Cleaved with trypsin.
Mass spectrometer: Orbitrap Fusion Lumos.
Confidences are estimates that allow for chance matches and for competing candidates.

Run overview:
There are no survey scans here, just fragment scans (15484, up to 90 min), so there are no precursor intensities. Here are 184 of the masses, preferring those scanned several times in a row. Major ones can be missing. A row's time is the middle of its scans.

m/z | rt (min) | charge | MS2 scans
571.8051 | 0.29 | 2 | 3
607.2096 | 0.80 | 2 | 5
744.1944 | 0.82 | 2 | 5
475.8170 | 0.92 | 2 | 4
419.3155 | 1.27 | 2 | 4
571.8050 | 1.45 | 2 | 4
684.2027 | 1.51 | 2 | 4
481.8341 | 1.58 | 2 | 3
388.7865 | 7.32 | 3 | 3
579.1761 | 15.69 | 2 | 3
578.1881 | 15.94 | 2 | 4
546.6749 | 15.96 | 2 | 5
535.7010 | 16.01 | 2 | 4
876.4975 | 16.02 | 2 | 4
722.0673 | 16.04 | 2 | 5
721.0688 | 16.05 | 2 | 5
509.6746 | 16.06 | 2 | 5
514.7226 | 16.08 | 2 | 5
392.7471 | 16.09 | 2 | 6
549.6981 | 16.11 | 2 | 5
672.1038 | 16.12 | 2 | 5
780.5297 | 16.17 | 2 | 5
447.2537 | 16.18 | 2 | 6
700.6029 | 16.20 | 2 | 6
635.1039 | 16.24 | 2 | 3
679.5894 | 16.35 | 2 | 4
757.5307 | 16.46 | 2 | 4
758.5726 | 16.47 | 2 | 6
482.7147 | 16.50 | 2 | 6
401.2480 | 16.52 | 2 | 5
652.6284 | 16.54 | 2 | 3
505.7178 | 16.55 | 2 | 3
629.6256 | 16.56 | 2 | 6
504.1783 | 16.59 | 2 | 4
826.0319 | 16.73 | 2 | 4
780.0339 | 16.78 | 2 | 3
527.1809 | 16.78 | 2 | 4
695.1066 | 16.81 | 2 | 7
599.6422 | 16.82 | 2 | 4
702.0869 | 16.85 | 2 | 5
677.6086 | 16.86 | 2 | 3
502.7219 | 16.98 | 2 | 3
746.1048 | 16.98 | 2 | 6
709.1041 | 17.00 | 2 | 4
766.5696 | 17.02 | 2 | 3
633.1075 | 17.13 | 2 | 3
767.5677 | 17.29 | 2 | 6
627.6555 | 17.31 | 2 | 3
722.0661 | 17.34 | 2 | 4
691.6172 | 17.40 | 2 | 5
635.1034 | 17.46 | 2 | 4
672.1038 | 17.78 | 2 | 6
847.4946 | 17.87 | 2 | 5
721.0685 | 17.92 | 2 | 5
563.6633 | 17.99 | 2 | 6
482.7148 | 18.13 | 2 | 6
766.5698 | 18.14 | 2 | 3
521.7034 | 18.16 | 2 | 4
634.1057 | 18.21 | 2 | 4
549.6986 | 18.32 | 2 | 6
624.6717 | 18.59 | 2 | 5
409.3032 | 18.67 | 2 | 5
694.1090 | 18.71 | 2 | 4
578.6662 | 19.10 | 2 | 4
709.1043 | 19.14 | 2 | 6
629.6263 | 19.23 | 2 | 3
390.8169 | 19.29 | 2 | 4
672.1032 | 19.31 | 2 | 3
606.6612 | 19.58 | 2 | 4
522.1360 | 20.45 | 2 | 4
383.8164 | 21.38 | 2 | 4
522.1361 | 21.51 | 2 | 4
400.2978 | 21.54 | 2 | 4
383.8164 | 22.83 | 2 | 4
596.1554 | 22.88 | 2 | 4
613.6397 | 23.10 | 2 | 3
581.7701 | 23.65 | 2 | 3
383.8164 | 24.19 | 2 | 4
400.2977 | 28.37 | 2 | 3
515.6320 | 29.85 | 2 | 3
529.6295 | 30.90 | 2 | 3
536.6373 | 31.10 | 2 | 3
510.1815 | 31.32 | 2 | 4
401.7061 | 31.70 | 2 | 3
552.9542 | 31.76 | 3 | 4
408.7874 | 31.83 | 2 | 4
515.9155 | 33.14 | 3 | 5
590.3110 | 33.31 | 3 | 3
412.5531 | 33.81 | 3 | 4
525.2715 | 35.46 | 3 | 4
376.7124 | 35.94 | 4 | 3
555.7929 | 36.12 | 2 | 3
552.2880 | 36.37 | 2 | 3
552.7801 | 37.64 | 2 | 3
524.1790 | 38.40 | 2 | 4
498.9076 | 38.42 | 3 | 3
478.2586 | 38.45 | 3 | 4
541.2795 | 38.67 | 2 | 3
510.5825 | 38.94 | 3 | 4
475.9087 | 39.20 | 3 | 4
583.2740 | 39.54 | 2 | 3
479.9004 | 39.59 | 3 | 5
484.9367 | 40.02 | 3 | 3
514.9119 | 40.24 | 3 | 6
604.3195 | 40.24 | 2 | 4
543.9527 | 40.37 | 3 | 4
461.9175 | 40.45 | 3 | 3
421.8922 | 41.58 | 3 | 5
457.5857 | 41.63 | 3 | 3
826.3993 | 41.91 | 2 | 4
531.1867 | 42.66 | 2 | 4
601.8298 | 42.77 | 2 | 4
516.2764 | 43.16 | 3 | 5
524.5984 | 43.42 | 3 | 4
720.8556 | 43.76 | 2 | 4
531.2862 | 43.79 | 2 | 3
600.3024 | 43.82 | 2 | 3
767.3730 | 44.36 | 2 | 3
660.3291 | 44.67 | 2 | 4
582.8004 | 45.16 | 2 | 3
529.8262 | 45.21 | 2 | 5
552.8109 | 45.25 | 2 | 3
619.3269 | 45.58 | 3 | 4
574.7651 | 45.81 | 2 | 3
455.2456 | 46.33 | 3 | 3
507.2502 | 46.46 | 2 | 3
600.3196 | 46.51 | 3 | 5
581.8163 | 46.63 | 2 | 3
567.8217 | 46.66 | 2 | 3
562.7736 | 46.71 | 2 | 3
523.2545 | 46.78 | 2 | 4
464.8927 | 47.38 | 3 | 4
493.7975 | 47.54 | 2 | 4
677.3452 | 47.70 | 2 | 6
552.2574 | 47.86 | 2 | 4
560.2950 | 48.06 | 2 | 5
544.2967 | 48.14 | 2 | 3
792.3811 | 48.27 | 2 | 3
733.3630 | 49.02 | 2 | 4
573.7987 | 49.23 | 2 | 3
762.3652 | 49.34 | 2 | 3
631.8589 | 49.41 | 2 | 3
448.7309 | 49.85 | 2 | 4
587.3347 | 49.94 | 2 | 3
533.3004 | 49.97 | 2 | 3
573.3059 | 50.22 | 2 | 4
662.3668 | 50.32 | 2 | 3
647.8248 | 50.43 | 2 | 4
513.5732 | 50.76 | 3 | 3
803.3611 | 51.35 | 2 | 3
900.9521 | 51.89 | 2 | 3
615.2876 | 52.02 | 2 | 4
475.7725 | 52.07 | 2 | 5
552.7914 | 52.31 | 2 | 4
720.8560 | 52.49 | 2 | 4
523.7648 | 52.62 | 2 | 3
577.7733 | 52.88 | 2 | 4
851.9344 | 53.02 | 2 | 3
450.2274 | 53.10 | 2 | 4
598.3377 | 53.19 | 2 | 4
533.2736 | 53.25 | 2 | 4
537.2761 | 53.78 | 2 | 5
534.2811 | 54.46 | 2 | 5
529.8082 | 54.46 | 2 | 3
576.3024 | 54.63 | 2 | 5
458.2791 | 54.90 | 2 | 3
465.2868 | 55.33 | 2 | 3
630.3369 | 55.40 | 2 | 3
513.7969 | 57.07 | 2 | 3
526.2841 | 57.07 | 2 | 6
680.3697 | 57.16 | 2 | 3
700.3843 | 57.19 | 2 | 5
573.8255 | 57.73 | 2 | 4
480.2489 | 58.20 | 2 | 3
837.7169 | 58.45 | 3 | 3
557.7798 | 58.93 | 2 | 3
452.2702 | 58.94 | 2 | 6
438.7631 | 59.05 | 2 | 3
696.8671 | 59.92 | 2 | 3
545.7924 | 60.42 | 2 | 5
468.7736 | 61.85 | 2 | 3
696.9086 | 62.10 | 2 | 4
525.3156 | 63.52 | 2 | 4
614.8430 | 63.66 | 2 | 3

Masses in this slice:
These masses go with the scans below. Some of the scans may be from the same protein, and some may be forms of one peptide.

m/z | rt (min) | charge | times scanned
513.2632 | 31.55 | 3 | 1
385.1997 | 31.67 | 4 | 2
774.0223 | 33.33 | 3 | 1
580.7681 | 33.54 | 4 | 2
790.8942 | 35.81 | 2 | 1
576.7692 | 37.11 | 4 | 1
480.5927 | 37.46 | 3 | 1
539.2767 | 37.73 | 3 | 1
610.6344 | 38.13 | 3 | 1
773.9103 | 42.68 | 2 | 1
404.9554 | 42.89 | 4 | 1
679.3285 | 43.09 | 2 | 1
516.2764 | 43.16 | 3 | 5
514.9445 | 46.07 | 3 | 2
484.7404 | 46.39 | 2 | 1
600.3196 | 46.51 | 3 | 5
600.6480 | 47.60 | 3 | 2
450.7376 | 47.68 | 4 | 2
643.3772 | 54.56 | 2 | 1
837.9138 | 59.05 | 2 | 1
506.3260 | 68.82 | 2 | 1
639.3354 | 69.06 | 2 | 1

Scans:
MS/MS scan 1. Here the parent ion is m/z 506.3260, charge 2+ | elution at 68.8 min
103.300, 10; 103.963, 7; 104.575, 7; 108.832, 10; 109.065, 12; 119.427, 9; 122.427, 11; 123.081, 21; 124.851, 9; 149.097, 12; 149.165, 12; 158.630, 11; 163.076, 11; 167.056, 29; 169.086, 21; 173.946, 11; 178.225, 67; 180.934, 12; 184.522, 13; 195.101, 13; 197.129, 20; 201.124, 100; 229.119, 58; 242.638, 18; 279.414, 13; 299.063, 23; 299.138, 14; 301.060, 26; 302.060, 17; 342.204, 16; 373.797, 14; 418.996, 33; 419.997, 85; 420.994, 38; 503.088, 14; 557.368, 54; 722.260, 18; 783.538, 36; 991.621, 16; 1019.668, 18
Possible identities:
- DILLPVITK	strong
Peak assignments:
  201.124 a2
  229.119 b2
  342.204 b3
  557.368 y5
  783.538 y7

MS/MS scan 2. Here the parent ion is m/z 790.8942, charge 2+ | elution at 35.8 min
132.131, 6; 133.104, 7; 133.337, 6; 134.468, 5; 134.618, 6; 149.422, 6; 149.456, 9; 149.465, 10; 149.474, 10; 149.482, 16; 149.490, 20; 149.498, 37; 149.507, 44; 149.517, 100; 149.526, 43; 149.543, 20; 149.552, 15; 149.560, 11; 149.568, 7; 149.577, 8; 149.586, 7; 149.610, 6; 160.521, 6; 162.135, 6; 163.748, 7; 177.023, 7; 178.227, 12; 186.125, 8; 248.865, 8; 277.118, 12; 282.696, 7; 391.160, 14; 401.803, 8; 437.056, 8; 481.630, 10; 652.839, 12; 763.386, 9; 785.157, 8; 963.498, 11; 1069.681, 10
Possible identities:
- FENVQSLAAAHHEK	strong
Peak assignments:
  277.118 b2
  391.160 b3
  652.839 y12++
  763.386 y7
  963.498 y9

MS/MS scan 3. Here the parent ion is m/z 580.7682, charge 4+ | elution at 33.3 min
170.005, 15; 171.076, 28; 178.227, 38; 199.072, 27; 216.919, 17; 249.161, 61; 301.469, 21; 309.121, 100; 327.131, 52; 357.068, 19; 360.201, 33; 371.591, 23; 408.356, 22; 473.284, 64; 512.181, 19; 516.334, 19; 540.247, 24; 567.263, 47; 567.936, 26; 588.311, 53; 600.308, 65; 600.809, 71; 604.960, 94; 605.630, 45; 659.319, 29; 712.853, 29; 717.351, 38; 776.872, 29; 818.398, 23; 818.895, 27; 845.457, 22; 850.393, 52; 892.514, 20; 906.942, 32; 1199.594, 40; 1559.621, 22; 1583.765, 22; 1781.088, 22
Possible identities:
- ESQYLM(+15.99)ESHPEQKEDIGQR	very strong
Peak assignments:
  199.072 b2-H2O
  327.131 b3-H2O
  360.201 y3
  473.284 y4
  567.263 y14+++
  588.311 y5
  600.308 y10++
  600.809 y10++ isotope
  604.960 y15+++
  659.319 y16+++
  717.351 y6
  776.872 y13++
  818.398 y14-CH4SO++
  818.895 y14-CH4SO++ isotope
  845.457 y7
  850.393 y14++
  906.942 y15++
  1199.594 y10

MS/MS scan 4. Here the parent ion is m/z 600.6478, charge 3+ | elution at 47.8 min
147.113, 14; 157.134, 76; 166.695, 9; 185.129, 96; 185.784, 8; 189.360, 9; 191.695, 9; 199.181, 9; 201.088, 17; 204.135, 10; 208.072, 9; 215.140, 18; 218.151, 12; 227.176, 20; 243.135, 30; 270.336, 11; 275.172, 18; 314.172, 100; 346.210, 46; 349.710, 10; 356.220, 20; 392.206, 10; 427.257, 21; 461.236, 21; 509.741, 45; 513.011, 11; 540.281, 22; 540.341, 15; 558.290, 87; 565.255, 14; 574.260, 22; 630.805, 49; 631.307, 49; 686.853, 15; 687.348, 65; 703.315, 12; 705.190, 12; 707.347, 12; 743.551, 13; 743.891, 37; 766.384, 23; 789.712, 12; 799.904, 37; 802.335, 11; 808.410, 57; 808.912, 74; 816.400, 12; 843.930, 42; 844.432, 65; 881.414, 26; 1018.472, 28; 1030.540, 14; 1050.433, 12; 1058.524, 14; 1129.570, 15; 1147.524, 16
Possible identities:
- LAELLLEHDAHPN(+0.98)AAGK	very strong
Peak assignments:
  147.113 y1
  157.134 a2
  185.129 b2
  199.181 LL-CO internal
  201.088 AE internal
  204.135 y2
  215.140 EL-CO internal
  227.176 LL internal
  243.135 EL internal
  275.172 y3
  314.172 b3
  346.210 y4
  356.220 ELL internal
  427.257 b4
  461.236 y5
  509.741 y10++
  540.341 b5
  558.290 y6
  565.255 y11-H2O++
  574.260 y11++
  630.805 y12++
  631.307 y12++ isotope
  687.348 y13++
  743.891 y14++
  766.384 y8
  799.904 y15-NH3++
  808.410 y15++
  808.912 y15++ isotope
  843.930 y16++
  844.432 y16++ isotope
  881.414 y9
  1018.472 y10
  1147.524 y11

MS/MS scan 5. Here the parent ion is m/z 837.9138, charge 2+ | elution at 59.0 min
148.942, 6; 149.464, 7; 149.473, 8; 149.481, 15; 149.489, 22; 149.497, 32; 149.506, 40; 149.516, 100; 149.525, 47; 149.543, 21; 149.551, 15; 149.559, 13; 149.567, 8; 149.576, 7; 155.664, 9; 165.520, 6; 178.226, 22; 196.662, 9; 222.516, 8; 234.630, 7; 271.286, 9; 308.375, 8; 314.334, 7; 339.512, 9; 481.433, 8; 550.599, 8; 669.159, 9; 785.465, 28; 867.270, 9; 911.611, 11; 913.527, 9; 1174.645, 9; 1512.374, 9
Possible identities:
- GDVNDNFQGVLQNVR	weak
Peak assignments:
  785.465 y7
  913.527 y8
  1174.645 y10

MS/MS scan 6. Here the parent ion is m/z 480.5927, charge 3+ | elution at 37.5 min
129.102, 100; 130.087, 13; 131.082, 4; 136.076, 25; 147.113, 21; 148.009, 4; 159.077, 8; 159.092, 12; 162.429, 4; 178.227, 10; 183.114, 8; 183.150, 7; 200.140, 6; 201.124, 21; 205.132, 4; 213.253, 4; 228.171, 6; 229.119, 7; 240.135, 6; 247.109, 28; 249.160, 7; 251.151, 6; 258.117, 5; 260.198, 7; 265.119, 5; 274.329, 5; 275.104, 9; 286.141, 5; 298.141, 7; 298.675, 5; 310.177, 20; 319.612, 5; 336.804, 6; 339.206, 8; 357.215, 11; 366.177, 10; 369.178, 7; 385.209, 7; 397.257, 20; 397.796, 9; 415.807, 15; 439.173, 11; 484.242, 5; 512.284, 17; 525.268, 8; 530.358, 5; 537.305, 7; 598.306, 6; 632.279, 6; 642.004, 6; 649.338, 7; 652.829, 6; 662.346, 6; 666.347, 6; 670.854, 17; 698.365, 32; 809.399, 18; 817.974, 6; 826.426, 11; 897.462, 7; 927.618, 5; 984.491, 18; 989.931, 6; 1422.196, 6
Possible identities:
- VKEVSAQWDHLK	very strong
Peak assignments:
  129.102 y1-H2O
  130.087 y1-NH3
  147.113 y1
  159.092 immonium W
  228.171 b2
  260.198 y2
  298.675 b6-H2O++
  339.206 b3-H2O
  357.215 b3
  366.177 DHL internal
  397.257 y3
  439.173 WDH internal
  484.242 y8-NH3++
  512.284 y4
  662.346 y11-NH3++
  670.854 y11++
  698.365 y5
  809.399 y6-NH3
  826.426 y6
  897.462 y7
  984.491 y8

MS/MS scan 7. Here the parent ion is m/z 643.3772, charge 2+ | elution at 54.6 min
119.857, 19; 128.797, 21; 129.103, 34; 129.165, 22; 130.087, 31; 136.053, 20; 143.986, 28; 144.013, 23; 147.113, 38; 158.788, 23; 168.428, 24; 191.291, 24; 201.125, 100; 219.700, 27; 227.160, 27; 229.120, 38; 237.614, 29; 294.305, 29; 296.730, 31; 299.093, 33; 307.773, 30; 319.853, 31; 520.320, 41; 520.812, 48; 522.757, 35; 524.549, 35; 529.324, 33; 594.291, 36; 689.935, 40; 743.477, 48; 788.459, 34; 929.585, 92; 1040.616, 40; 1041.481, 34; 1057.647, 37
Possible identities:
- DLQSVQNLLKK	strong
Peak assignments:
  129.103 y1-H2O
  130.087 y1-NH3
  147.113 y1
  201.125 a2
  229.120 b2
  520.320 y9-H2O++
  520.812 y9-NH3++
  529.324 y9++
  743.477 y6
  929.585 y8
  1040.616 y9-NH3
  1057.647 y9

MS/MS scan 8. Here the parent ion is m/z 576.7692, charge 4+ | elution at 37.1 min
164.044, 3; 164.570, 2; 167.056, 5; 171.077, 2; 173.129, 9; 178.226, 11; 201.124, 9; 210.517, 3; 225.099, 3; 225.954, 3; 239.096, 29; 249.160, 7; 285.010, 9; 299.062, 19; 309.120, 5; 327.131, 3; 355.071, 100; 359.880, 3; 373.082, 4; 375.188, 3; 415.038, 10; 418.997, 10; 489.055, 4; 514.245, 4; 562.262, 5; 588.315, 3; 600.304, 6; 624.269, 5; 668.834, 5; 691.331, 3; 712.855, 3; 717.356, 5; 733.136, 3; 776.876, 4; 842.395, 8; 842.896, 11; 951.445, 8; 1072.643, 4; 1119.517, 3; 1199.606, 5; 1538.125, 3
Compared with scan 3, the neutral mass is about 16.00 Da lighter. Shared peaks include that scan's y5, y6, y10, y10++ and y13++. Moved by the same mass, divided by the ion's charge: that scan's y14++ to 842.395.
Possible identities:
- ESQYLMESHPEQKEDIGQR	strong
Peak assignments:
  327.131 b3-H2O
  588.315 y5
  600.304 y10++
  668.834 y11++
  717.356 y6
  776.876 y13++
  842.395 y14++
  842.896 y14++ isotope
  1199.606 y10

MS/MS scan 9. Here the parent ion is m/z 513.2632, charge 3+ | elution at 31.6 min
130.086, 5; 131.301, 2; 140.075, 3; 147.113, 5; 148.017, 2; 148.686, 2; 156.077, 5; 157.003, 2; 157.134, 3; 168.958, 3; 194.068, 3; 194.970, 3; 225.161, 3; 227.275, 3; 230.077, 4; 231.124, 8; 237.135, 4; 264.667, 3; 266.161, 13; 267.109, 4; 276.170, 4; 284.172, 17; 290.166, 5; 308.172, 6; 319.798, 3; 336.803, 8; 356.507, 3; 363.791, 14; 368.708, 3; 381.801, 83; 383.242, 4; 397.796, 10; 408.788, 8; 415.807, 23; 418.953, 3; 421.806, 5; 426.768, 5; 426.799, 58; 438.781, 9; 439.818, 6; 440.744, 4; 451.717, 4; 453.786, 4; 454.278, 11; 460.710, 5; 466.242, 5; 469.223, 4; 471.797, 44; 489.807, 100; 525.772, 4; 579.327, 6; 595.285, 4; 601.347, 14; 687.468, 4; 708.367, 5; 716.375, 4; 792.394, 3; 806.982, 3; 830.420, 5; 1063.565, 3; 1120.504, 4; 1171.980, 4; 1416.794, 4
Possible identities:
- KHEALENDFAVHK	very strong
Peak assignments:
  130.086 y1-NH3
  147.113 y1
  266.161 b2
  284.172 y2
  290.166 b5++
  383.242 y3
  454.278 y4
  460.710 b8-NH3++
  466.242 b4
  469.223 b8++
  579.327 b5
  601.347 y5
  708.367 b6
  716.375 y6
  830.420 y7

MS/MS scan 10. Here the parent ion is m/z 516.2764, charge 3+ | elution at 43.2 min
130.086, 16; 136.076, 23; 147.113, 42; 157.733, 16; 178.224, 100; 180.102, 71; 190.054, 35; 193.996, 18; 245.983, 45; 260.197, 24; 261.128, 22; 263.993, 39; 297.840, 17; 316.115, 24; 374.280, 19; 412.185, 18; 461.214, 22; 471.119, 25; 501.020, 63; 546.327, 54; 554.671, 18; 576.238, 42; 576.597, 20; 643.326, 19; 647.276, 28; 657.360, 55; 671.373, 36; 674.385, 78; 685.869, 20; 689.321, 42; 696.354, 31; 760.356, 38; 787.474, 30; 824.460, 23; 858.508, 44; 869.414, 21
Possible identities:
- LM(+15.99)EADIAIQGDKVK	very strong
Peak assignments:
  130.086 y1-NH3
  147.113 y1
  261.128 b2
  316.115 EAD internal
  374.280 y3
  461.214 b4
  546.327 y5
  576.238 b5
  657.360 y6-NH3
  674.385 y6
  689.321 b6
  760.356 b7
  787.474 y7
  858.508 y8

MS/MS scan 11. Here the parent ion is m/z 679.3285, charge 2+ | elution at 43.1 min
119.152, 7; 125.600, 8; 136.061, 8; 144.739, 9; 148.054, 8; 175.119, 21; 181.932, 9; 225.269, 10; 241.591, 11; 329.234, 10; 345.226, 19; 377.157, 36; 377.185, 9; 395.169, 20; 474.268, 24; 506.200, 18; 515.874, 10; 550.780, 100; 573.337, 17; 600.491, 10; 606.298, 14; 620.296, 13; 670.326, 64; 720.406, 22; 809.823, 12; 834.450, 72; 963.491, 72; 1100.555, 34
Possible identities:
- EQHENFVEVAR	very strong
Peak assignments:
  175.119 y1
  345.226 y3
  377.157 b3-H2O
  395.169 b3
  474.268 y4
  506.200 b4-H2O
  550.780 y9++
  573.337 y5
  606.298 y10-NH3++
  670.326 precursor-H2O++
  720.406 y6
  834.450 y7
  963.491 y8
  1100.555 y9

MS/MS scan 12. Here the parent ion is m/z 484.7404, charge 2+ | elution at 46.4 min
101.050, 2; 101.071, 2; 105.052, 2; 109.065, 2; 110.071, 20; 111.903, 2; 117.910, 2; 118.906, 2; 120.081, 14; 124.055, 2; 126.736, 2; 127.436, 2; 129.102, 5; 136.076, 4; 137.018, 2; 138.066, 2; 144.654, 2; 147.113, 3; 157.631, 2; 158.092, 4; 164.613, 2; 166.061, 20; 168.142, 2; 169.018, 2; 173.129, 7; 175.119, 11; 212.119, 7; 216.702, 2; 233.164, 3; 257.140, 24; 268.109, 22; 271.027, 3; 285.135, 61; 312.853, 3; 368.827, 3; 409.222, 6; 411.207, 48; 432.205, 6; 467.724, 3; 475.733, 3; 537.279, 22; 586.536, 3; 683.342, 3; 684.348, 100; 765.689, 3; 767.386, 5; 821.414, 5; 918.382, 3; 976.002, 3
Possible identities:
- FHFQSFR	moderate
- FHQFSFR	very weak
Peak assignments, taking the likeliest candidate:
  101.071 immonium Q
  110.071 immonium H
  120.081 immonium F
  158.092 y1-NH3
  175.119 y1
  257.140 a2
  285.135 b2
  409.222 y3
  411.207 y6++
  432.205 b3
  475.733 precursor-H2O++
  537.279 y4
  684.348 y5
  821.414 y6

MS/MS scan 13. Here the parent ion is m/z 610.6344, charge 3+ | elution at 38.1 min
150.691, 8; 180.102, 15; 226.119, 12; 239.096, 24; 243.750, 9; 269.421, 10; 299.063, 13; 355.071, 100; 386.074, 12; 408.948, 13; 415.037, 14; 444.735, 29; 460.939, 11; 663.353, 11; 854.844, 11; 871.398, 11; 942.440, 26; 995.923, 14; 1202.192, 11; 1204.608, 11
Possible identities:
- LM(+15.99)ISHSADAPQIQQM(+15.99)K	weak
Peak assignments:
  444.735 y7++
  663.353 y5
  871.398 b8
  942.440 b9

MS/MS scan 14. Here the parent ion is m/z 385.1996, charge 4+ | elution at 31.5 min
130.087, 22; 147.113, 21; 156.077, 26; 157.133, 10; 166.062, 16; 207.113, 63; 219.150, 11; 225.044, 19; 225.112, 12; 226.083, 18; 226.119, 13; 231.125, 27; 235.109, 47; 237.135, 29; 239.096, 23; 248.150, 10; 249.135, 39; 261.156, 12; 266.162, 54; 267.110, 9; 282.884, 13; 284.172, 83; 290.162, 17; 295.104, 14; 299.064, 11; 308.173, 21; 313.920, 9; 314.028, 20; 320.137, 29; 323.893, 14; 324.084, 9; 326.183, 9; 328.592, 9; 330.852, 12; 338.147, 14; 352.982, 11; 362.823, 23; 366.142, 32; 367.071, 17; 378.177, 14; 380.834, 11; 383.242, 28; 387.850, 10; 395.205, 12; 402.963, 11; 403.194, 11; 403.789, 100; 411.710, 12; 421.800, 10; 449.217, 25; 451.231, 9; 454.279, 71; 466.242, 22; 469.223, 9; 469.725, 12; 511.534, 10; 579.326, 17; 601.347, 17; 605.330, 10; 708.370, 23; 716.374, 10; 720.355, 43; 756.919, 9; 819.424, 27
Same neutral mass as scan 9, in a different charge state and at about the same time. Shared peaks include scan 9's b6, b8++, y1, y2, y3, y4, y5 and y6.
Possible identities:
- KHEALENDFAVHK	very strong
Peak assignments:
  130.087 y1-NH3
  147.113 y1
  225.112 b4-NH3++
  248.150 b2-H2O
  249.135 b2-NH3
  266.162 b2
  284.172 y2
  308.173 AVH internal
  320.137 HEA-H2O internal
  338.147 HEA internal
  378.177 b3-NH3
  383.242 y3
  395.205 b3
  403.194 b7-NH3++
  411.710 b7++
  449.217 b4-NH3
  451.231 HEAL internal
  454.279 y4
  466.242 b4
  469.223 b8++
  579.326 b5
  601.347 y5
  708.370 b6
  716.374 y6

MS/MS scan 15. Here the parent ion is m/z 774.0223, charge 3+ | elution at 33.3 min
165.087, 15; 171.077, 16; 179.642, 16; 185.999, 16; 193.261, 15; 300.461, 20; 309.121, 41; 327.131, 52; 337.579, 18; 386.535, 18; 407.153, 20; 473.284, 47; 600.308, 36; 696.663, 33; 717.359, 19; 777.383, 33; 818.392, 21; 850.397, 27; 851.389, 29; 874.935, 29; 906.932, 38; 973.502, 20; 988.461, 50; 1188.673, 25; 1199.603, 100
The same neutral mass as scan 3, in a different charge state and at about the same time. Recurring here: that scan's y4, y6, y10, y10++, y14++ and y15++.
Possible identities:
- ESQYLM(+15.99)ESHPEQKEDIGQR	strong
Peak assignments:
  327.131 b3-H2O
  473.284 y4
  600.308 y10++
  717.359 y6
  818.392 y14-CH4SO++
  850.397 y14++
  874.935 y15-CH4SO++
  906.932 y15++
  973.502 y8
  988.461 y16++
  1199.603 y10

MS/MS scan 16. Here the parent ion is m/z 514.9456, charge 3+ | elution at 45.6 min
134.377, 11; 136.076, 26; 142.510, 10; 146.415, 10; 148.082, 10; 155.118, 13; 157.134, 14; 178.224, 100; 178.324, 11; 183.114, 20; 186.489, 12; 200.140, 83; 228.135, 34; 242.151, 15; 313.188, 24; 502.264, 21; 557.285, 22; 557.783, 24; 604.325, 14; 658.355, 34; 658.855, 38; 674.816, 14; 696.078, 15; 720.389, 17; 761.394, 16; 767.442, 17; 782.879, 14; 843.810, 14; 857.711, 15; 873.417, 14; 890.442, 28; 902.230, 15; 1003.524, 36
Possible identities:
- NLALQLEQESNKR	strong
Peak assignments:
  200.140 a2
  228.135 b2
  242.151 LQ internal
  313.188 ALQ internal
  502.264 y8++
  557.285 y9-H2O++
  557.783 y9-NH3++
  658.355 y11++
  658.855 y11++ isotope
  761.394 y6
  873.417 y7-NH3
  890.442 y7
  1003.524 y8

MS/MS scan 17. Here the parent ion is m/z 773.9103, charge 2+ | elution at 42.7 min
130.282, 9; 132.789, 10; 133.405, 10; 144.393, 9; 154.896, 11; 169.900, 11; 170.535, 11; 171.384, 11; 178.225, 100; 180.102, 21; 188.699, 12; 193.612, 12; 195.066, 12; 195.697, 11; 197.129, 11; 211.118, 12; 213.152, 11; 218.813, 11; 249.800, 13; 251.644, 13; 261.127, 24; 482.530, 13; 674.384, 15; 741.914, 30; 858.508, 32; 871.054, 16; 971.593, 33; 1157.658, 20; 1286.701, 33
The same neutral mass as scan 10, in a different charge state and at about the same time. The peaks in common include that scan's b2, y6 and y8.
Possible identities:
- LM(+15.99)EADIAIQGDKVK	strong
Peak assignments:
  197.129 b2-CH4SO
  261.127 b2
  674.384 y6
  741.914 precursor-CH4SO++
  858.508 y8
  971.593 y9
  1157.658 y11
  1286.701 y12

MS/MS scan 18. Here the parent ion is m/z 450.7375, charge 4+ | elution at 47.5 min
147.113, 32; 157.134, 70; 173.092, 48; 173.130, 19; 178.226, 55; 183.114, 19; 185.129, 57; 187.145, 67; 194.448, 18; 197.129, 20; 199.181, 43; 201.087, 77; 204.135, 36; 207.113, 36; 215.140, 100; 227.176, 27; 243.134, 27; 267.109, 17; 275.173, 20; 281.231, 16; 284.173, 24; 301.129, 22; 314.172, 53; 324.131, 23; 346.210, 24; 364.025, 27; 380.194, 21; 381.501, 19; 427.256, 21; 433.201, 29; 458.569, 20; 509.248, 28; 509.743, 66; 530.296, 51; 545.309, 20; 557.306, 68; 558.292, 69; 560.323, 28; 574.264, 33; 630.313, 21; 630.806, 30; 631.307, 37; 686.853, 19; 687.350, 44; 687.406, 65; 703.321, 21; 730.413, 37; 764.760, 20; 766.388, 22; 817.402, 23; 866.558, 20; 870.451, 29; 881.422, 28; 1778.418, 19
Same neutral mass as scan 4, at another charge and at about the same time. Recurring here: that scan's y4, y6, y8, y9, y10++, y11++, y12++ and y13++.
Possible identities:
- LAELLLEHDAHPN(+0.98)AAGK	strong
Peak assignments:
  147.113 y1
  157.134 a2
  185.129 b2
  204.135 y2
  275.173 y3
  314.172 b3
  324.131 HDA internal
  346.210 y4
  380.194 LEH internal
  427.256 b4
  458.569 y13+++
  509.743 y10++
  558.292 y6
  574.264 y11++
  630.806 y12++
  631.307 y12++ isotope
  687.350 y13++
  766.388 y8
  881.422 y9

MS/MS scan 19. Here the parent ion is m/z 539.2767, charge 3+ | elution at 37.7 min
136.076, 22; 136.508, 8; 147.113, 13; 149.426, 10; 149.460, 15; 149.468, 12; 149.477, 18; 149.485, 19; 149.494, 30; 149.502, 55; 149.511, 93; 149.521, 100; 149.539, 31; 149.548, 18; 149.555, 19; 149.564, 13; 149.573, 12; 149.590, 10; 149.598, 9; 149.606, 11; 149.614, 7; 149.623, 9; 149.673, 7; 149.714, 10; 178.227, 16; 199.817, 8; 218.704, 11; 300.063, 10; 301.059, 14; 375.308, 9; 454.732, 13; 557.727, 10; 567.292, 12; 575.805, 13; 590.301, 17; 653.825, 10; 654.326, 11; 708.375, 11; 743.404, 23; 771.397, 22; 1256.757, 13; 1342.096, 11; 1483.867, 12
Possible identities:
- RPPLC(+57.02)FHNGVQYK	strong
Peak assignments:
  136.076 immonium Y
  147.113 y1
  454.732 b7++
  653.825 b11++
  654.326 b11++ isotope
  708.375 y6
  743.404 a6
  771.397 b6

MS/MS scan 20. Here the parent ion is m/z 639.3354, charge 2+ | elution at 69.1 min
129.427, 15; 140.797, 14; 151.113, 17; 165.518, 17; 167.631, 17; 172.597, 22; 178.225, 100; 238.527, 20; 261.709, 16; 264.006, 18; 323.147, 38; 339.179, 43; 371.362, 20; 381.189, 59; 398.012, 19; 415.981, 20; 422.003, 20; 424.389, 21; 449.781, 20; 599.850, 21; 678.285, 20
Possible identities:
- QGHEYVILYR	weak
Peak assignments:
  323.147 b3

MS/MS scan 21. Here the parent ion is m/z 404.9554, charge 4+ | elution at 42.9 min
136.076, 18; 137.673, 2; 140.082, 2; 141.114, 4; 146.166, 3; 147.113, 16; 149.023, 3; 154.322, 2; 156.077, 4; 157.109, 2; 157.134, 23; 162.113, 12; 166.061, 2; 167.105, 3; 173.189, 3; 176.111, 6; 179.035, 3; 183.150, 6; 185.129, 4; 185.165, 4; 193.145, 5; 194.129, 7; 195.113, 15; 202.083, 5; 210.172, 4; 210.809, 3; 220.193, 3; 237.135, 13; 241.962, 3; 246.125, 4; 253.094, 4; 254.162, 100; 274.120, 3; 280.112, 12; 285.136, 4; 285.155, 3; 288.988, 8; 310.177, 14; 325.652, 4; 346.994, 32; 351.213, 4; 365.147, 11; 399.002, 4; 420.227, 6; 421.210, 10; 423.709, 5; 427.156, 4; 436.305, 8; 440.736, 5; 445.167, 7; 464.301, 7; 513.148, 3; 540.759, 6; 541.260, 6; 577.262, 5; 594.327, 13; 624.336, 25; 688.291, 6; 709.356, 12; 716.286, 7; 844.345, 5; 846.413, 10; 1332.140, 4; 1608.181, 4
Possible identities:
- RPPLC(+57.02)FHN(+0.98)GVQYK	very strong
Peak assignments:
  136.076 immonium Y
  147.113 y1
  167.105 b3-H2O++
  176.111 b3++
  195.113 PP internal
  237.135 b2-NH3
  253.094 HN(+0.98) internal
  254.162 b2
  274.120 LC(+57.02) internal
  285.136 FH internal
  285.155 GVQ internal
  310.177 y2
  351.213 b3
  420.227 y3-H2O
  421.210 y3-NH3
  423.709 y7++
  436.305 a4
  445.167 C(+57.02)FH internal
  464.301 b4
  540.759 b9++
  541.260 b9++ isotope
  577.262 y9++
  594.327 y5
  624.336 b5
  709.356 y6
  846.413 y7

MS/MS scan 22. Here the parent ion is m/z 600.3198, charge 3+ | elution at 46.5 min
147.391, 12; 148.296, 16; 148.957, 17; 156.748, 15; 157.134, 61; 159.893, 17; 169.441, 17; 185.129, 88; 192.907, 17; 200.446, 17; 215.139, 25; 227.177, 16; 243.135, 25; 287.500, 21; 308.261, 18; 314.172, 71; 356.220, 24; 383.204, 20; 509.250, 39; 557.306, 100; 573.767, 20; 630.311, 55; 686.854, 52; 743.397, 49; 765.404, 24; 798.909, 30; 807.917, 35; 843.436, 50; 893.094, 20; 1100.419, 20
Against scan 18, the neutral mass is about 0.98 Da lighter. Recurring here: that scan's b2 and b3. Moved by the same mass, divided by the ion's charge: scan 18's y6 to 557.306, y8 to 765.404, y10++ to 509.250, y11++ to 573.767, y12++ to 630.311.
Possible identities:
- LAELLLEHDAHPNAAGK	very strong
Peak assignments:
  157.134 a2
  185.129 b2
  215.139 EL-CO internal
  227.177 LL internal
  243.135 EL internal
  314.172 b3
  356.220 ELL internal
  383.204 y8++
  509.250 y10++
  557.306 y6
  573.767 y11++
  630.311 y12++
  686.854 y13++
  743.397 y14++
  765.404 y8
  798.909 y15-H2O++
  807.917 y15++
  843.436 y16++

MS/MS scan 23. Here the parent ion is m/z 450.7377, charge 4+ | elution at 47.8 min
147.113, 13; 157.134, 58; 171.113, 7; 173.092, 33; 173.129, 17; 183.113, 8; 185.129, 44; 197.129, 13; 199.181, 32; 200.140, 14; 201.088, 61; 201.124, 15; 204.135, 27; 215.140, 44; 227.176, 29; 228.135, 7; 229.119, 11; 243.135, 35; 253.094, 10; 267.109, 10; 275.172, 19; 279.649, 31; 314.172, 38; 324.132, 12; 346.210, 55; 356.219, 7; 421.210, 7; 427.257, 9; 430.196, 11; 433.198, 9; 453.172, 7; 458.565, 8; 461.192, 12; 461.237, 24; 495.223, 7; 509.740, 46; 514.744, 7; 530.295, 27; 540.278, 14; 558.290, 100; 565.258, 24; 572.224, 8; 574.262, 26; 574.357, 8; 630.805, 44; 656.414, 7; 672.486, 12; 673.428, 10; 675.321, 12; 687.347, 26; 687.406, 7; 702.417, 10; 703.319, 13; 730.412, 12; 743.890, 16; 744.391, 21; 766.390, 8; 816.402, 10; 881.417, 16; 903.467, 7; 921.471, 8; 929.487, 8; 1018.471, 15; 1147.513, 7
Same neutral mass as scan 4, at another charge and at about the same time. The peaks in common include scan 4's y9, y10, y10++, y11, y11++, y12++, y13++ and y14++.
Possible identities:
- LAELLLEHDAHPN(+0.98)AAGK	very strong
Peak assignments:
  147.113 y1
  157.134 a2
  173.092 AE-CO internal
  185.129 b2
  199.181 LL-CO internal
  201.088 AE internal
  204.135 y2
  215.140 EL-CO internal
  227.176 LL internal
  243.135 EL internal
  253.094 HD internal
  267.109 EH internal
  275.172 y3
  279.649 y6++
  314.172 b3
  324.132 HDA internal
  346.210 y4
  356.219 ELL internal
  427.257 b4
  453.172 EHDA internal
  458.565 y13+++
  461.192 HDAH internal
  461.237 y5
  495.223 LEHD internal
  509.740 y10++
  558.290 y6
  565.258 y11-H2O++
  574.262 y11++
  630.805 y12++
  687.347 y13++
  743.890 y14++
  744.391 y14++ isotope
  766.390 y8
  881.417 y9
  1018.471 y10
  1147.513 y11

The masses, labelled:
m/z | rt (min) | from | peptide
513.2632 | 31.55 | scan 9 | KHEALENDFAVHK
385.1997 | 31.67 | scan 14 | KHEALENDFAVHK
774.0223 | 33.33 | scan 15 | ESQYLM(+15.99)ESHPEQKEDIGQR
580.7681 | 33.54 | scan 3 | ESQYLM(+15.99)ESHPEQKEDIGQR
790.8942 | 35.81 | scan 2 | FENVQSLAAAHHEK
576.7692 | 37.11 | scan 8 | ESQYLMESHPEQKEDIGQR
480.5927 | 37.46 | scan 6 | VKEVSAQWDHLK
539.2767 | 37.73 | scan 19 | RPPLC(+57.02)FHNGVQYK
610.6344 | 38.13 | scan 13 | LM(+15.99)ISHSADAPQIQQM(+15.99)K (uncertain)
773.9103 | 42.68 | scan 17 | LM(+15.99)EADIAIQGDKVK
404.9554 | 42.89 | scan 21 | RPPLC(+57.02)FHN(+0.98)GVQYK
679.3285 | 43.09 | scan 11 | EQHENFVEVAR
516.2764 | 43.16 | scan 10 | LM(+15.99)EADIAIQGDKVK
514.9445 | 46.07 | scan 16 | NLALQLEQESNKR
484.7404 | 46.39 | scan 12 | FHFQSFR (uncertain)
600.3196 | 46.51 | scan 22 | LAELLLEHDAHPNAAGK
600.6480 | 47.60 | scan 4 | LAELLLEHDAHPN(+0.98)AAGK
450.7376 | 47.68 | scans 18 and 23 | LAELLLEHDAHPN(+0.98)AAGK
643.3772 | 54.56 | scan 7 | DLQSVQNLLKK
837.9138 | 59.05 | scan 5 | GDVNDNFQGVLQNVR (uncertain)
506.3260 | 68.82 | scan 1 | DILLPVITK
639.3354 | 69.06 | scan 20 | QGHEYVILYR (uncertain)